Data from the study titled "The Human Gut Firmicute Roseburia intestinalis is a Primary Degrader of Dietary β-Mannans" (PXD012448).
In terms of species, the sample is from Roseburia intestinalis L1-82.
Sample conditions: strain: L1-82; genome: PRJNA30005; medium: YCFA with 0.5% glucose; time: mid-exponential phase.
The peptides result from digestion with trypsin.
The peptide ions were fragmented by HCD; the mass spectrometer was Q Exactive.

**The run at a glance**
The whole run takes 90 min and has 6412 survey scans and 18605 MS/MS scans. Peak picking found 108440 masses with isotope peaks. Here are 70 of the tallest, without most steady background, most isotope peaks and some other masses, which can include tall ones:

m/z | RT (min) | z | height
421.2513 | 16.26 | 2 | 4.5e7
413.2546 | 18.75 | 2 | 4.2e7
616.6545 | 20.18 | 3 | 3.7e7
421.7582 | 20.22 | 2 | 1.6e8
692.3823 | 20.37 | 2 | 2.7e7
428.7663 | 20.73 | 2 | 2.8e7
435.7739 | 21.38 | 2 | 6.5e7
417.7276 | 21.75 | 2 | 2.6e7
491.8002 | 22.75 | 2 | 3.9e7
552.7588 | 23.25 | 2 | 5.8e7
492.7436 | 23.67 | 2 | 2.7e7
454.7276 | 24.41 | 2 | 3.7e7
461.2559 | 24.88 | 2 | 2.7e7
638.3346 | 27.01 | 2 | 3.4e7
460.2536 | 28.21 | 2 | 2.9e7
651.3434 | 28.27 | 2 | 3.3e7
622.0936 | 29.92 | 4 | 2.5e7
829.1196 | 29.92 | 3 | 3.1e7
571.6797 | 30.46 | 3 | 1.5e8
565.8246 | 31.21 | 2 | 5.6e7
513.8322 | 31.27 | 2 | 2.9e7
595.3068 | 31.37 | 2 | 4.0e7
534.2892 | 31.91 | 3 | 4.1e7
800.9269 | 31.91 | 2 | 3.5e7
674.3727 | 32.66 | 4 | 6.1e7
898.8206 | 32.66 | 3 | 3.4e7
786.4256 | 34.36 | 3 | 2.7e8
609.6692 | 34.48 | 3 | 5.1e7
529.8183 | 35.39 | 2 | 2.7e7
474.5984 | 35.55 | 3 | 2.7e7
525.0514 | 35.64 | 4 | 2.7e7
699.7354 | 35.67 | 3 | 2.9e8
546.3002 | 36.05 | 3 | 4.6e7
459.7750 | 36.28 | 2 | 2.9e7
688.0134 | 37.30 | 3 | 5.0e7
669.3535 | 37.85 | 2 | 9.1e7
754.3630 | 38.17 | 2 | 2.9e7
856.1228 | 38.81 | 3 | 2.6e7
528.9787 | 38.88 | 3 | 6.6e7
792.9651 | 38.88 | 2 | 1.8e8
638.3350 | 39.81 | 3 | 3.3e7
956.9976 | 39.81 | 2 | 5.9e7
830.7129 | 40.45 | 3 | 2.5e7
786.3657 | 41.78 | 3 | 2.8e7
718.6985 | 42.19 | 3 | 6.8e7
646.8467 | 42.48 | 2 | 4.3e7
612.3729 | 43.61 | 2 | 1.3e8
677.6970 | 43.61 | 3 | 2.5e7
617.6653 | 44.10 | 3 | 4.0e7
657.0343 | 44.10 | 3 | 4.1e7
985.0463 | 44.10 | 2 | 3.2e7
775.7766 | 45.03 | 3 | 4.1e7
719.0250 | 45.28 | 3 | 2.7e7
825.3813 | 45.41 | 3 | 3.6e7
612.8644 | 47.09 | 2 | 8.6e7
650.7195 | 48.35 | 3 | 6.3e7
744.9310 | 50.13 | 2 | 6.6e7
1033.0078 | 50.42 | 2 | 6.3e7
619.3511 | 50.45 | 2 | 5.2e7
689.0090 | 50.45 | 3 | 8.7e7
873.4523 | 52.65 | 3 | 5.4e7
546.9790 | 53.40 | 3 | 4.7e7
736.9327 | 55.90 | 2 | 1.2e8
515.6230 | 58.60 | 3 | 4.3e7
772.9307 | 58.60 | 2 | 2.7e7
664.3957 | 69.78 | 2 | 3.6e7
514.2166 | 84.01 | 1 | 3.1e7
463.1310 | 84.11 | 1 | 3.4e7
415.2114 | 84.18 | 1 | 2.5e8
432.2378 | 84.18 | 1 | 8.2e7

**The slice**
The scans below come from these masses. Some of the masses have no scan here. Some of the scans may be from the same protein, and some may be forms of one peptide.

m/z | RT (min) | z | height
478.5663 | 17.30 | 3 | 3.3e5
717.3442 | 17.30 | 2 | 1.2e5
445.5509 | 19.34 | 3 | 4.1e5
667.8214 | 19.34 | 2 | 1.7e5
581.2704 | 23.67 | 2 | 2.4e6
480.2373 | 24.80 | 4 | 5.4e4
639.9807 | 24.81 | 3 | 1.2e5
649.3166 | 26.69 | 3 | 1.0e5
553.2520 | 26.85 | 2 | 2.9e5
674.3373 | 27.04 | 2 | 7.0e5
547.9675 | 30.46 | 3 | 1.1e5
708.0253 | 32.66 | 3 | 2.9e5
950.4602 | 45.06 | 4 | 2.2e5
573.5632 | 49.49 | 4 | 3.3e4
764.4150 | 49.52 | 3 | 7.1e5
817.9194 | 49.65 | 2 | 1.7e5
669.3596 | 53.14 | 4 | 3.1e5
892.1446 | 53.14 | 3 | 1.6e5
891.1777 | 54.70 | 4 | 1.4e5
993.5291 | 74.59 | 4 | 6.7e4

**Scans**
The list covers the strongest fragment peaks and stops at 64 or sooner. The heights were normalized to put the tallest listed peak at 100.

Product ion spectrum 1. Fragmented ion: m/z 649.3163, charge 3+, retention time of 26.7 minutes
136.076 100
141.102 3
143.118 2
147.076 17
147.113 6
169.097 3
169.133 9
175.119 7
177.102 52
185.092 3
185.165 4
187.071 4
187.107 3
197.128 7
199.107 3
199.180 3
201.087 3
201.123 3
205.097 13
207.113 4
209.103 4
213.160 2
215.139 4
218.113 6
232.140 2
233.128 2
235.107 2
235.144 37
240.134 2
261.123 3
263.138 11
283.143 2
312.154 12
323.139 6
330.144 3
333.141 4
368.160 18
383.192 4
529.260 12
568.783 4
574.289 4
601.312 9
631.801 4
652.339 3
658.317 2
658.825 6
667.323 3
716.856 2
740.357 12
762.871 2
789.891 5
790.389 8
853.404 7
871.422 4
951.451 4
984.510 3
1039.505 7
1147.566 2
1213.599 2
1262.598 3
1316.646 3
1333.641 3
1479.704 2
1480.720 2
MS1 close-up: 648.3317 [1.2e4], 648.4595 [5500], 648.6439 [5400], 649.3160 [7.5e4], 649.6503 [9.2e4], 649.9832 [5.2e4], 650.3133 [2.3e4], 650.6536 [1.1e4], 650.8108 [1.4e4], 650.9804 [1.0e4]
Sequence: GFYVYN[Deamidated]ADRTKTPVDAQ - 98%
Protein: 3-hydroxybutyryl-CoA dehydrogenase (hbd, A0AAQ2UA55)
Fragment assignments:
mz,ion
136.076,imm Y
177.102,a(2)
235.144,internal YV-28
368.160,b(3)
147.076,y(1)
205.097,b(2)
740.357,y(13)(2+)
529.260,y(5)
312.154,internal PVD
263.138,internal YV
601.312,y(11)(2+)
169.133,internal PV-28
790.389,y(14)(2+) isotope
197.128,internal PV
218.113,y(2)
789.891,y(14)(2+)
383.192,internal PVDA
333.141,y(3)
871.422,y(15)(2+)
187.071,internal N[Deamidated]A
201.087,y(2)-17
199.107,internal TP
1480.720,y(13) isotope
1479.704,y(13)

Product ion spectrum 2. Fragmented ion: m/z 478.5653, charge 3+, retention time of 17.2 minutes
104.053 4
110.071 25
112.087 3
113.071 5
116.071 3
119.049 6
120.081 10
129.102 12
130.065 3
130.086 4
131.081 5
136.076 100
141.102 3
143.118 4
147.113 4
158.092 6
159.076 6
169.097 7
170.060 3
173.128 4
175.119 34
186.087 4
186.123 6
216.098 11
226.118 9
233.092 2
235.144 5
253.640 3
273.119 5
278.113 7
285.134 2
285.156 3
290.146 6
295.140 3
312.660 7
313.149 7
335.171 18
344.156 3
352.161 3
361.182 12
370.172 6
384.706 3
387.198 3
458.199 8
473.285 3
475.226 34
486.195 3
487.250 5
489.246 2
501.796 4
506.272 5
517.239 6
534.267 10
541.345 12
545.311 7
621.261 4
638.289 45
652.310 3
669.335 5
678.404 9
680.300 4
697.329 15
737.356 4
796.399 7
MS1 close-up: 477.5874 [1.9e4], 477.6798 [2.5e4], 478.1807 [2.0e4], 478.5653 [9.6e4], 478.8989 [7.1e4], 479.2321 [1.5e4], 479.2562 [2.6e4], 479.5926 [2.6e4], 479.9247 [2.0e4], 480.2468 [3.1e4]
Sequence: [Carbamidomethyl]-SGKGFYVYNADR - 55%; SGK[Carbamidomethyl]GFYVYNADR - 15%
Protein: 3-hydroxybutyryl-CoA dehydrogenase (hbd, A0AAQ2UA55), if the peptide is right
Fragment assignments (first sequence):
mz,ion
136.076,imm Y
638.289,y(5)
175.119,y(1)
475.226,y(4)
697.329,b(6)
361.182,y(3)
120.081,imm F
534.267,b(5)
458.199,y(4)-17
313.149,b(3)-17
278.113,internal YN
796.399,b(7)
158.092,y(1)-17
186.123,internal GK
517.239,b(5)-17
290.146,y(2)
370.172,b(4)-17
669.335,a(6)
273.119,y(2)-17
506.272,a(5)
680.300,b(6)-17
737.356,y(6)
621.261,y(5)-17
186.087,internal NA
387.198,b(4)
344.156,y(3)-17
112.087,imm R-17

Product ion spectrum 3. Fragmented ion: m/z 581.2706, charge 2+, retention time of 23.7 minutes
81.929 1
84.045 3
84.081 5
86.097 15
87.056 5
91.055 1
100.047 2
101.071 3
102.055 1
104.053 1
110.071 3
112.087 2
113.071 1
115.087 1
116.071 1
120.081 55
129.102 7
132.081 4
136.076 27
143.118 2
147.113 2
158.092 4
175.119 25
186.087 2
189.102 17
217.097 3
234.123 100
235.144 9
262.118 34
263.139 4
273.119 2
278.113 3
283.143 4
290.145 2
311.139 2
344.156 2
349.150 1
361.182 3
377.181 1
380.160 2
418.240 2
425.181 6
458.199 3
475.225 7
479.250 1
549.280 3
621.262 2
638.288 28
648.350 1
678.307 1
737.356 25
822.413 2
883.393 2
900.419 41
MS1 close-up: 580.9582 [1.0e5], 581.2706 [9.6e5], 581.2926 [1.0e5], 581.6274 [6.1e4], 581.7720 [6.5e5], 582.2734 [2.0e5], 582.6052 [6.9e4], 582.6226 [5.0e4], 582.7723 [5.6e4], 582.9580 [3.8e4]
Sequence: [Carbamidomethyl]-GFYVYNADR - 70%
Protein: 3-hydroxybutyryl-CoA dehydrogenase (hbd, A0AAQ2UA55), if the peptide is right
Fragment assignments:
mz,ion
234.123,a(2)
120.081,imm F
900.419,y(7)
262.118,b(2)
638.288,y(5)
136.076,imm Y
737.356,y(6)
175.119,y(1)
235.144,internal YV-28
475.225,y(4)
425.181,b(3)
87.056,a(1)
263.139,internal YV
158.092,y(1)-17
283.143,internal FY-28
361.182,y(3)
458.199,y(4)-17
278.113,internal YN
112.087,imm R-17
621.262,y(5)-17
311.139,internal FY
186.087,internal NA
273.119,y(2)-17
344.156,y(3)-17
290.145,y(2)
883.393,y(7)-17
349.150,internal YNA
377.181,internal VYN

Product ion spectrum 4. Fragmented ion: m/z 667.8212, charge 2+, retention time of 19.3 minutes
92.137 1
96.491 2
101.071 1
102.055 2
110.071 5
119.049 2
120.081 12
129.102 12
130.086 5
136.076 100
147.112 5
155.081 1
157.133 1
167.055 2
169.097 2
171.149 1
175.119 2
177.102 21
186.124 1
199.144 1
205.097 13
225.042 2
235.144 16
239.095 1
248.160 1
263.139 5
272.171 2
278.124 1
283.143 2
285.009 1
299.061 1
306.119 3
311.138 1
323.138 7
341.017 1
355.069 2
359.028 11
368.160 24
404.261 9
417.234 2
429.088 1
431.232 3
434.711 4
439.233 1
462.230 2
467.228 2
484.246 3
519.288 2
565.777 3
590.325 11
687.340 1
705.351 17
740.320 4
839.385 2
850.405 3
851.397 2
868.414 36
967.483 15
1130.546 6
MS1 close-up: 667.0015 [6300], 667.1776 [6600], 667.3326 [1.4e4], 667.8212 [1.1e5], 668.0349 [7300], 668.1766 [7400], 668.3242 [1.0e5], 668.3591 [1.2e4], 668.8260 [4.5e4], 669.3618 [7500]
Against scan 1, the neutral mass is about 611.30 Da lighter. Shared peaks include scan 1's b(2) and b(3). Moved by the same mass, divided by the ion's charge: that scan's y(13) to 868.414 (y(7) here), y(13)(2+) to 434.711 (y(7)(2+) here), y(14)(2+) to 484.246 (y(8)(2+) here), y(15)(2+) to 565.777 (y(9)(2+) here).
Sequence: GFYVYN[Deamidated]ADRTK - 99%
Protein: 3-hydroxybutyryl-CoA dehydrogenase (hbd, A0AAQ2UA55)
Fragment assignments:
mz,ion
136.076,imm Y
868.414,y(7)
368.160,b(3)
177.102,a(2)
705.351,y(6)
235.144,internal YV-28
967.483,y(8)
205.097,b(2)
120.081,imm F
129.102,y(1)-18
590.325,y(5)
404.261,y(3)
1130.546,y(9)
263.139,internal YV
147.112,y(1)
130.086,y(1)-17
434.711,y(7)(2+)
565.777,y(9)(2+)
484.246,y(8)(2+)
850.405,y(7)-18
467.228,b(4)
283.143,internal FY-28
519.288,y(4)
439.233,a(4)
687.340,y(6)-18
248.160,y(2)
311.138,internal FY

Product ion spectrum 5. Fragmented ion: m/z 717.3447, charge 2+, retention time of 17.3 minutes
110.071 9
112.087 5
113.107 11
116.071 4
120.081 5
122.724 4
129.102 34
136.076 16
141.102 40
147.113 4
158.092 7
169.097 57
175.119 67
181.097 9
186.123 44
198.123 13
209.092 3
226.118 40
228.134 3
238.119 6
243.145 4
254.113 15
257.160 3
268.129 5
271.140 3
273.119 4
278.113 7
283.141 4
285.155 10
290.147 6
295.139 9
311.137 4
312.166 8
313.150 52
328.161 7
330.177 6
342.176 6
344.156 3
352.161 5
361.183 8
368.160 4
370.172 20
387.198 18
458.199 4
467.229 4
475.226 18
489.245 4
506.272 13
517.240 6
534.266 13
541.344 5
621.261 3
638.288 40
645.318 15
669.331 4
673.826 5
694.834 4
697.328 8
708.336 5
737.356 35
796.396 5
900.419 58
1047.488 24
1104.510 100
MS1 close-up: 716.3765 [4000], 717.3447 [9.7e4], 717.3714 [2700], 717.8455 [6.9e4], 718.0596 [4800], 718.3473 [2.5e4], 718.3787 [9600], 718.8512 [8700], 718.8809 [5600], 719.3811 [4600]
Sequence: SGK[Carbamidomethyl]GFYVYNADR - 65%; [Carbamidomethyl]-SGKGFYVYNADR - 10%
Protein: 3-hydroxybutyryl-CoA dehydrogenase (hbd, A0AAQ2UA55), if the peptide is right
Fragment assignments (first sequence):
mz,ion
1104.510,y(9)
175.119,y(1)
900.419,y(7)
313.150,b(3)-17
638.288,y(5)
737.356,y(6)
1047.488,y(8)
370.172,b(4)-17
387.198,b(4)
475.226,y(4)
136.076,imm Y
645.318,y(10)(2+)
506.272,a(5)
534.266,b(5)
697.328,b(6)
361.183,y(3)
312.166,b(3)-18
158.092,y(1)-17
278.113,internal YN
290.147,y(2)
517.240,b(5)-17
330.177,b(3)
796.396,b(7)
120.081,imm F
708.336,prec-18(2+)
673.826,y(11)(2+)
112.087,imm R-17
368.160,internal GFY
311.137,internal FY
283.141,internal FY-28
458.199,y(4)-17
669.331,a(6)
273.119,y(2)-17
467.229,internal GFYV
243.145,internal GK[Carbamidomethyl]
344.156,y(3)-17
621.261,y(5)-17

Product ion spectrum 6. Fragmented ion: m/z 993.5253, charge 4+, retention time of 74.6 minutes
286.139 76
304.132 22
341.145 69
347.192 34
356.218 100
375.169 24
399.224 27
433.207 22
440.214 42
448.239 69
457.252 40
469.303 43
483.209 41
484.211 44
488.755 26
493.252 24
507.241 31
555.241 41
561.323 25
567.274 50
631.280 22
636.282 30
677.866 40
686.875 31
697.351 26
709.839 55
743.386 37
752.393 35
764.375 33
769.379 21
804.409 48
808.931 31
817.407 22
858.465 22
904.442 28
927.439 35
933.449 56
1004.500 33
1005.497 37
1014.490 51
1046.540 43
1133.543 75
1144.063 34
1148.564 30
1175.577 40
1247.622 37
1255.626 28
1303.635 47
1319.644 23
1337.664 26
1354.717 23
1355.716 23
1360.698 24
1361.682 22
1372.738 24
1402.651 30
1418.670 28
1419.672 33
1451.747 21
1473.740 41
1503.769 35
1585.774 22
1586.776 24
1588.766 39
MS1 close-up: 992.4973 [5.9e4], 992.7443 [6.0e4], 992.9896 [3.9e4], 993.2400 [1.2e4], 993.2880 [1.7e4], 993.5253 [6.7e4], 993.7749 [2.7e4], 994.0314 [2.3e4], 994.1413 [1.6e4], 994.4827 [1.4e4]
Sequence: unknown

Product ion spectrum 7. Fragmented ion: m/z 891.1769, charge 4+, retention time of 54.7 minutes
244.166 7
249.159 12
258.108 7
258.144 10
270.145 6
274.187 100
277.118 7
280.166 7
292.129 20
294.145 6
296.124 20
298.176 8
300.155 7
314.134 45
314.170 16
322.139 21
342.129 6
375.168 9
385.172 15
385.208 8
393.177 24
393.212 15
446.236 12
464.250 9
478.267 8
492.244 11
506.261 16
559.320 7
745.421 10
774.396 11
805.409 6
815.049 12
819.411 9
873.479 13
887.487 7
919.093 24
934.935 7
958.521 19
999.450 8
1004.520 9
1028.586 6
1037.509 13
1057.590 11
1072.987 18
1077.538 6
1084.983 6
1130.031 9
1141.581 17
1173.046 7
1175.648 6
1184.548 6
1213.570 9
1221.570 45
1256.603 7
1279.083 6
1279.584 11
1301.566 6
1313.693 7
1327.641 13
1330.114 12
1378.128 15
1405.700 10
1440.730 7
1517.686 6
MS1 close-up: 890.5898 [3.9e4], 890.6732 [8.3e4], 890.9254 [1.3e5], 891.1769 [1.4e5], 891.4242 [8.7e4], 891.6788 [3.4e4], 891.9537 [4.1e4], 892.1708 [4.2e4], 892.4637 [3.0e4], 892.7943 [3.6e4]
Sequence: VTGYALEAPTDPSLFEMC[Carbamidomethyl]HLADHMQSVIGDVR via the M+2 peak - 99%
Protein: CDP-glucose 4,6-dehydratase (rfbG, C7G9D2)
Fragment assignments:
mz,ion
274.187,y(2)
1221.570,y(21)(2+)
314.134,internal PTD
919.093,y(24)(3+)
393.177,internal TGYA
322.139,internal TGY
296.124,internal PTD-18
292.129,internal GYA
1072.987,y(18)(2+)
1141.581,y(10)
314.170,internal ALE
385.172,internal APTD
1378.128,y(24)(2+)
1327.641,y(12)
873.479,y(8)
446.236,y(4)
492.244,b(5)
1279.584,y(22)(2+) isotope
745.421,y(7)
258.144,b(3)
464.250,a(5)
1004.520,y(9)
385.208,internal ALEA
298.176,internal PSL
999.450,y(17)(2+)
934.935,y(16)(2+)
300.155,internal LAD
280.166,y(5)(2+)
1173.046,y(20)(2+)
1440.730,y(13)
277.118,internal FE
1256.603,y(11)
559.320,y(5)
805.409,b(8)
270.145,internal APT
1279.083,y(22)(2+)

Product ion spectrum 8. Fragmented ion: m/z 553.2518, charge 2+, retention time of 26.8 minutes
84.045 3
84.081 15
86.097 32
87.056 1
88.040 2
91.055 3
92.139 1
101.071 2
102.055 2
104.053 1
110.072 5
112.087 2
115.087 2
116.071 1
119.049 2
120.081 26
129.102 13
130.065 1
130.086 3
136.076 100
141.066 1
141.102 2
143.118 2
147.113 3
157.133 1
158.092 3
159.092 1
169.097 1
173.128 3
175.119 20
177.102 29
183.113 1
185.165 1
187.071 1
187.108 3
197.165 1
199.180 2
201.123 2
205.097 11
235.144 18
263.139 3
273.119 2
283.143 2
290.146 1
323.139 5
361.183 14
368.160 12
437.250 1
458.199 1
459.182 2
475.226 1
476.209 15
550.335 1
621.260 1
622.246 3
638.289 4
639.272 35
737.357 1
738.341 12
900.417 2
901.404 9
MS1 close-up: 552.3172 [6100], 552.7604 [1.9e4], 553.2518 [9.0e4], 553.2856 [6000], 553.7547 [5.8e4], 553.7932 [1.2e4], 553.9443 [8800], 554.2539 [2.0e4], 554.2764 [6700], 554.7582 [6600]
Relative to scan 4, this peptide measures about 229.14 Da lighter. Shared peaks include that scan's b(2) and b(3). Shifted by that mass: that scan's y(3) to 175.119 (y(1) here), y(4) to 290.146 (y(2) here), y(5) to 361.183 (y(3) here), y(6) to 476.209 (y(4) here), y(7) to 639.272 (y(5) here).
Sequence: GFYVYN[Deamidated]ADR - 99%
Protein: 3-hydroxybutyryl-CoA dehydrogenase (hbd, A0AAQ2UA55)
Fragment assignments:
mz,ion
136.076,imm Y
639.272,y(5)
177.102,a(2)
120.081,imm F
175.119,y(1)
235.144,internal YV-28
476.209,y(4)
361.183,y(3)
738.341,y(6)
368.160,b(3)
205.097,b(2)
901.404,y(7)
263.139,internal YV
158.092,y(1)-17
622.246,y(5)-17
112.087,imm R-17
273.119,y(2)-17
459.182,y(4)-17
88.040,imm D
621.260,y(5)-18
290.146,y(2)
187.071,internal N[Deamidated]A
458.199,y(4)-18

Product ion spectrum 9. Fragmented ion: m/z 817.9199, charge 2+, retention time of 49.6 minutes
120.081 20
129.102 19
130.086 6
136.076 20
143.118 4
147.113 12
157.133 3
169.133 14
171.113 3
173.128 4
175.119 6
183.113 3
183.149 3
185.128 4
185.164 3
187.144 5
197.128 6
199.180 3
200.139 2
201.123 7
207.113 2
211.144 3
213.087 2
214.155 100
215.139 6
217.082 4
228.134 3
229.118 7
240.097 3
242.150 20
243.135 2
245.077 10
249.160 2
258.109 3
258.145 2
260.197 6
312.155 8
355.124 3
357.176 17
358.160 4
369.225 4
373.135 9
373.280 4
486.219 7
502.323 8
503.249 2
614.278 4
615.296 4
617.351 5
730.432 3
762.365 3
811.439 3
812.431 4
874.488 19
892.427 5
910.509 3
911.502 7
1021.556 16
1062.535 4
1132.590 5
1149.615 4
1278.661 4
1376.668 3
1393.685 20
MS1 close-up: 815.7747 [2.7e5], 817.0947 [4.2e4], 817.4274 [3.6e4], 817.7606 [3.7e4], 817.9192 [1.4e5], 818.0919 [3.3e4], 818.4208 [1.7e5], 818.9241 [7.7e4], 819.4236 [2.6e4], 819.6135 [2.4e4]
Sequence: unknown

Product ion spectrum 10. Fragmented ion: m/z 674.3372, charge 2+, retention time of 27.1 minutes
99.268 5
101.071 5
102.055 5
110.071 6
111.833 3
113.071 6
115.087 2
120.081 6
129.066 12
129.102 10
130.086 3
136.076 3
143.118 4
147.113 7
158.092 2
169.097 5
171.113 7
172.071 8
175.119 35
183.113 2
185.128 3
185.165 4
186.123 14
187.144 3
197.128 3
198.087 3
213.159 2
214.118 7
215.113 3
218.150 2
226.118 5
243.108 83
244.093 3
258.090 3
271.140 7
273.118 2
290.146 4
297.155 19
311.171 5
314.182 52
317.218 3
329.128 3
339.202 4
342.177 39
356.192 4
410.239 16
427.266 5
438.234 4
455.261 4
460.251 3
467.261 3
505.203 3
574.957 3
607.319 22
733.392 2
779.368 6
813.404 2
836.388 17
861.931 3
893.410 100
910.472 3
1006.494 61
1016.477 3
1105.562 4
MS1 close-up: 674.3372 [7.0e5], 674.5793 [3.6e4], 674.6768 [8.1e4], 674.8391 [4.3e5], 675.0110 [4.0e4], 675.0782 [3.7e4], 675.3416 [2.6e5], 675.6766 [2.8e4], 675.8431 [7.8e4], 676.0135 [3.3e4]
Sequence: AGNVIGGGDFAVDR - 99%
Protein: CDP-glucose 4,6-dehydratase (rfbG, C7G9D2)
Fragment assignments:
mz,ion
893.410,y(9)
243.108,b(3)
1006.494,y(10)
314.182,a(4)
342.177,b(4)
175.119,y(1)
607.319,y(5)
836.388,y(8)
186.123,internal NV-28
129.066,b(2)
172.071,internal GN
271.140,internal GNV
171.113,internal IG
214.118,internal NV
120.081,imm F
779.368,y(7)
427.266,a(5)
101.071,a(2)
1105.562,y(11)
438.234,b(5)-17
185.165,internal VI-28
455.261,b(5)
143.118,internal IG-28
290.146,y(2)
460.251,y(4)
215.113,a(3)
273.118,y(2)-17
213.159,internal VI
158.092,y(1)-17

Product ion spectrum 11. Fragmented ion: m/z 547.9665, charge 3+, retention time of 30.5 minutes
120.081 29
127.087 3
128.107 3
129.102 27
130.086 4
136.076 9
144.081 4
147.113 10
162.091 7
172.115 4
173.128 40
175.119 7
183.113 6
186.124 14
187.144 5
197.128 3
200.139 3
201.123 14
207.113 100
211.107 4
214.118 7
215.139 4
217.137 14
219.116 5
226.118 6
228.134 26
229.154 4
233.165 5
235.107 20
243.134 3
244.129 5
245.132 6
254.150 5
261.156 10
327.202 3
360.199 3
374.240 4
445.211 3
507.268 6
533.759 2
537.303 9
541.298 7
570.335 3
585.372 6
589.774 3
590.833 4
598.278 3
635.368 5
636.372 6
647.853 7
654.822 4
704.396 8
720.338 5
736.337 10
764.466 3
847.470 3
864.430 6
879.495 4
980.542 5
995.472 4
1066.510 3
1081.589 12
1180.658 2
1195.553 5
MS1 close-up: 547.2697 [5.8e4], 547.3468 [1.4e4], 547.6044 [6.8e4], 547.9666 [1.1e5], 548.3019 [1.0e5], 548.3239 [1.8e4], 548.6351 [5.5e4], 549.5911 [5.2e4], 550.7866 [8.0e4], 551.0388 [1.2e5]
Sequence: SFLNVTTDKVYLNK - 99%
Protein: CDP-glucose 4,6-dehydratase (rfbG, C7G9D2)
Fragment assignments:
mz,ion
207.113,a(2)
173.128,internal VT-28
120.081,imm F
129.102,y(1)-18
228.134,internal LN
235.107,b(2)
186.124,internal NV-28
201.123,internal VT
1081.589,y(9)
147.113,y(1)
261.156,y(2)
537.303,y(4)
136.076,imm Y
704.396,y(12)(2+)
541.298,y(9)(2+)
214.118,internal NV
647.853,y(11)(2+)
636.372,y(5)
183.113,internal VT-18
244.129,y(2)-17
980.542,y(8)
130.086,y(1)-17
590.833,y(10)(2+)
879.495,y(7)
374.240,y(3)
200.139,internal LN-28
445.211,b(4)-17
327.202,internal LNV
764.466,y(6)
1180.658,y(10)

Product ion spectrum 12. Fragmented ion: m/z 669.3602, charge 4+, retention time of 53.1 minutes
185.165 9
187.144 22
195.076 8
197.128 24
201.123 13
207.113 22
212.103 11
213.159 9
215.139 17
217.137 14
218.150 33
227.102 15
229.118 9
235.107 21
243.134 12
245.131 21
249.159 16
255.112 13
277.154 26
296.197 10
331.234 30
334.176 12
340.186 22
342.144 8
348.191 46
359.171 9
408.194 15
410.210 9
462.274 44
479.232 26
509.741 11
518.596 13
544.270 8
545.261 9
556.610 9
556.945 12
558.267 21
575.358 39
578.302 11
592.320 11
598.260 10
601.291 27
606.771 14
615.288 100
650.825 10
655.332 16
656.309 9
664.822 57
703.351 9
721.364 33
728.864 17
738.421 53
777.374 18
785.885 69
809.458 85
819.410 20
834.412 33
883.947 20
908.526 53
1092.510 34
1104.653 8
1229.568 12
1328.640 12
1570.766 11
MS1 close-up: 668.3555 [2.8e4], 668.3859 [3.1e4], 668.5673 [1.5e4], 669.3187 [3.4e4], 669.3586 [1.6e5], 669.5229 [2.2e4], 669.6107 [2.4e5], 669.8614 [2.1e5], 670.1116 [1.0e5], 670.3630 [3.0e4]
Sequence: NPFSTRPYEHVLEPVVAYLMIAK - 99%
Protein: CDP-glucose 4,6-dehydratase (rfbG, C7G9D2)
Fragment assignments:
mz,ion
615.288,b(10)(2+)
809.458,y(7)
785.885,b(13)(2+)
664.822,b(11)(2+)
738.421,y(6)
908.526,y(8)
348.191,internal AYL
462.274,y(4)
575.358,y(5)
1092.510,b(9)
834.412,b(14)(2+)
218.150,y(2)
721.364,b(12)(2+)
331.234,y(3)
277.154,internal YL
479.232,internal AYLM
197.128,internal PV
340.186,internal LEP
207.113,internal FS-28
235.107,internal FS
245.131,internal LM
883.947,b(15)(2+)
777.374,b(13)-17(2+)
215.139,internal LE-28
249.159,internal YL-28
408.194,internal YLM
227.102,internal EP
606.771,b(10)-17(2+)
217.137,internal LM-28
201.123,y(2)-17
243.134,internal LE
1229.568,b(10)
334.176,internal VAY
556.945,b(14)(3+) isotope
1328.640,b(11)
212.103,b(2)
1570.766,b(13)
296.197,internal PVV
703.351,b(6)
213.159,internal VL
556.610,b(14)(3+)
656.309,b(11)-17(2+)
185.165,internal VL-28
359.171,b(3)
1104.653,y(10)
342.144,b(3)-17
195.076,b(2)-17

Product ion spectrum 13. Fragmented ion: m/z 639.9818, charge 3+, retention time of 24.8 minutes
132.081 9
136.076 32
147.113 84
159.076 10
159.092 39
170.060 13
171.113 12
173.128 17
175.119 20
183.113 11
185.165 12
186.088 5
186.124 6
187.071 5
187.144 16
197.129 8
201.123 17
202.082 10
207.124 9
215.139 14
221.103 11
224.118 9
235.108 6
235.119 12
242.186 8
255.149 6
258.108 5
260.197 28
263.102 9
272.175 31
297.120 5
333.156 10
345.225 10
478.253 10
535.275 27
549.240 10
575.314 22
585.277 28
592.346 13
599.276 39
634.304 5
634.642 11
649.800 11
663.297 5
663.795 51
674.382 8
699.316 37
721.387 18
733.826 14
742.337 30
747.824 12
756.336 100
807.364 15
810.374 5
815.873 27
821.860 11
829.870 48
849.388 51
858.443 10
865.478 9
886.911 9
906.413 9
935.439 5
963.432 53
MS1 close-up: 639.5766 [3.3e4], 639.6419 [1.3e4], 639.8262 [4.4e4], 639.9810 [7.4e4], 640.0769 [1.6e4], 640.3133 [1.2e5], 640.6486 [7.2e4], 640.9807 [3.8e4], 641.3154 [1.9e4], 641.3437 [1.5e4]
Sequence: WIDRYDGGPHEANFLK - 99%
Protein: CDP-glucose 4,6-dehydratase (rfbG, C7G9D2)
Fragment assignments:
mz,ion
756.336,b(13)(2+)
147.113,y(1)
963.432,b(8)
849.388,b(6)
663.795,b(11)(2+)
829.870,b(14)(2+)
599.276,b(10)(2+)
159.092,imm W
699.316,b(12)(2+)
136.076,imm Y
272.175,a(2)
260.197,y(2)
535.275,y(10)(2+)
575.314,y(5)-17
721.387,y(6)
592.346,y(5)
747.824,b(13)-17(2+)
235.119,internal PH
634.642,prec-17(3+) isotope
549.240,internal PHEAN
333.156,internal ANF
478.253,y(8)(2+)
858.443,y(7)
906.413,b(7)
207.124,internal PH-28
242.186,y(2)-18
634.304,prec-17(3+)
935.439,a(8)
186.088,internal AN

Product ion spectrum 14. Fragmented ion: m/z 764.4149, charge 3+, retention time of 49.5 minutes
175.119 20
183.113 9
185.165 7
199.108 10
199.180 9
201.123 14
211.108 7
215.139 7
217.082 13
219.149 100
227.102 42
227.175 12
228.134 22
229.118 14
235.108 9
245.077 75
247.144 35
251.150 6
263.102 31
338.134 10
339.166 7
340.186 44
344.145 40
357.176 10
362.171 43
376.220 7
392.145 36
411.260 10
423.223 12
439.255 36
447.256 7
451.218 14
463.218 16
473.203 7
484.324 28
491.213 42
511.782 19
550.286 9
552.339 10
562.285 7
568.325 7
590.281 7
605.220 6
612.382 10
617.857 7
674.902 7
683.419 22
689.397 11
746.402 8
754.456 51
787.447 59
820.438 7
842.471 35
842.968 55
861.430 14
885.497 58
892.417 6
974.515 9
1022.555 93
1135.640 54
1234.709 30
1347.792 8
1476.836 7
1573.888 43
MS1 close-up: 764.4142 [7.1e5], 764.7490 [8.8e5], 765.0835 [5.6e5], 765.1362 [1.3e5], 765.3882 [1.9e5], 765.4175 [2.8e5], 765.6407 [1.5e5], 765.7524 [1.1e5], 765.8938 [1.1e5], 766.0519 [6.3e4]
Sequence: VFDEVQPEIVIHMAAQPIVR - 99%
Protein: CDP-glucose 4,6-dehydratase (rfbG, C7G9D2)
Fragment assignments:
mz,ion
219.149,a(2)
1022.555,y(9)
245.077,internal DE
787.447,y(14)(2+)
885.497,y(8)
842.968,y(15)-17(2+)
1135.640,y(10)
754.456,y(7)
340.186,internal PEI
1573.888,y(14)
362.171,b(3)
227.102,internal PE
491.213,b(4)
344.145,internal DEV
439.255,internal PEIV
392.145,internal FDE
842.471,y(15)-18(2+)
247.144,b(2)
263.102,internal FD
1234.709,y(11)
484.324,y(4)
228.134,internal VQ
683.419,y(6)
175.119,y(1)
511.782,y(9)(2+)
463.218,a(4)
229.118,internal EV
201.123,internal EV-28
217.082,internal DE-28
689.397,internal PEIVIH
357.176,internal EVQ
552.339,internal PEIVI
199.108,internal PE-28
612.382,y(5)
235.108,internal FD-28
1347.792,y(12)
473.203,b(4)-18
211.108,internal EV-18
1476.836,y(13)
568.325,y(10)(2+)
590.281,b(5)
562.285,a(5)
339.166,internal EVQ-18
617.857,y(11)(2+)
251.150,internal IH

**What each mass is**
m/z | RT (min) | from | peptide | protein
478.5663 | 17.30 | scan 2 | [Carbamidomethyl]-SGKGFYVYNADR (uncertain) | hbd, if the peptide is right
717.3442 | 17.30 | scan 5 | SGK[Carbamidomethyl]GFYVYNADR (uncertain) | hbd, if the peptide is right
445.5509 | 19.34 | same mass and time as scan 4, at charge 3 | GFYVYN[Deamidated]ADRTK | hbd
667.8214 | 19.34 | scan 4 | GFYVYN[Deamidated]ADRTK | hbd
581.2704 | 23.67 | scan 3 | [Carbamidomethyl]-GFYVYNADR (uncertain) | hbd, if the peptide is right
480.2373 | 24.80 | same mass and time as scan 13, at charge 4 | WIDRYDGGPHEANFLK | rfbG
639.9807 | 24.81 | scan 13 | WIDRYDGGPHEANFLK | rfbG
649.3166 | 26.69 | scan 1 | GFYVYN[Deamidated]ADRTKTPVDAQ | hbd
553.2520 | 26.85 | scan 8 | GFYVYN[Deamidated]ADR | hbd
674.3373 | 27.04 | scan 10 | AGNVIGGGDFAVDR | rfbG
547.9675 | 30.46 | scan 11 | SFLNVTTDKVYLNK | rfbG
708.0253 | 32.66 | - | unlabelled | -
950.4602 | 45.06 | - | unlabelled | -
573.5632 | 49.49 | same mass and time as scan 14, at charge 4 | VFDEVQPEIVIHMAAQPIVR | rfbG
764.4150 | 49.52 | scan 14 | VFDEVQPEIVIHMAAQPIVR | rfbG
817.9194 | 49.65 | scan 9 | unlabelled | -
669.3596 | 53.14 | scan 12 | NPFSTRPYEHVLEPVVAYLMIAK | rfbG
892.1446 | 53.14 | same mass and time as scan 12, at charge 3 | NPFSTRPYEHVLEPVVAYLMIAK | rfbG
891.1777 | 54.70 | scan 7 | VTGYALEAPTDPSLFEMC[Carbamidomethyl]HLADHMQSVIGDVR via the M+2 peak | rfbG
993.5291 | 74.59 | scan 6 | unlabelled | -

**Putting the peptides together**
- Scans 1, 4 and 8: 3 peptides of 3-hydroxybutyryl-CoA dehydrogenase (hbd, A0AAQ2UA55). These scans cover residues 274-290 of its 290 residues. Scans 2, 3 and 5 may belong here too.
- Scans 7, 10, 11, 12, 13 and 14: 6 peptides of CDP-glucose 4,6-dehydratase (rfbG, C7G9D2). These scans cover residues 36-67, 75-94, 126-139, 188-201, 220-242 and 287-302 of its 354 residues.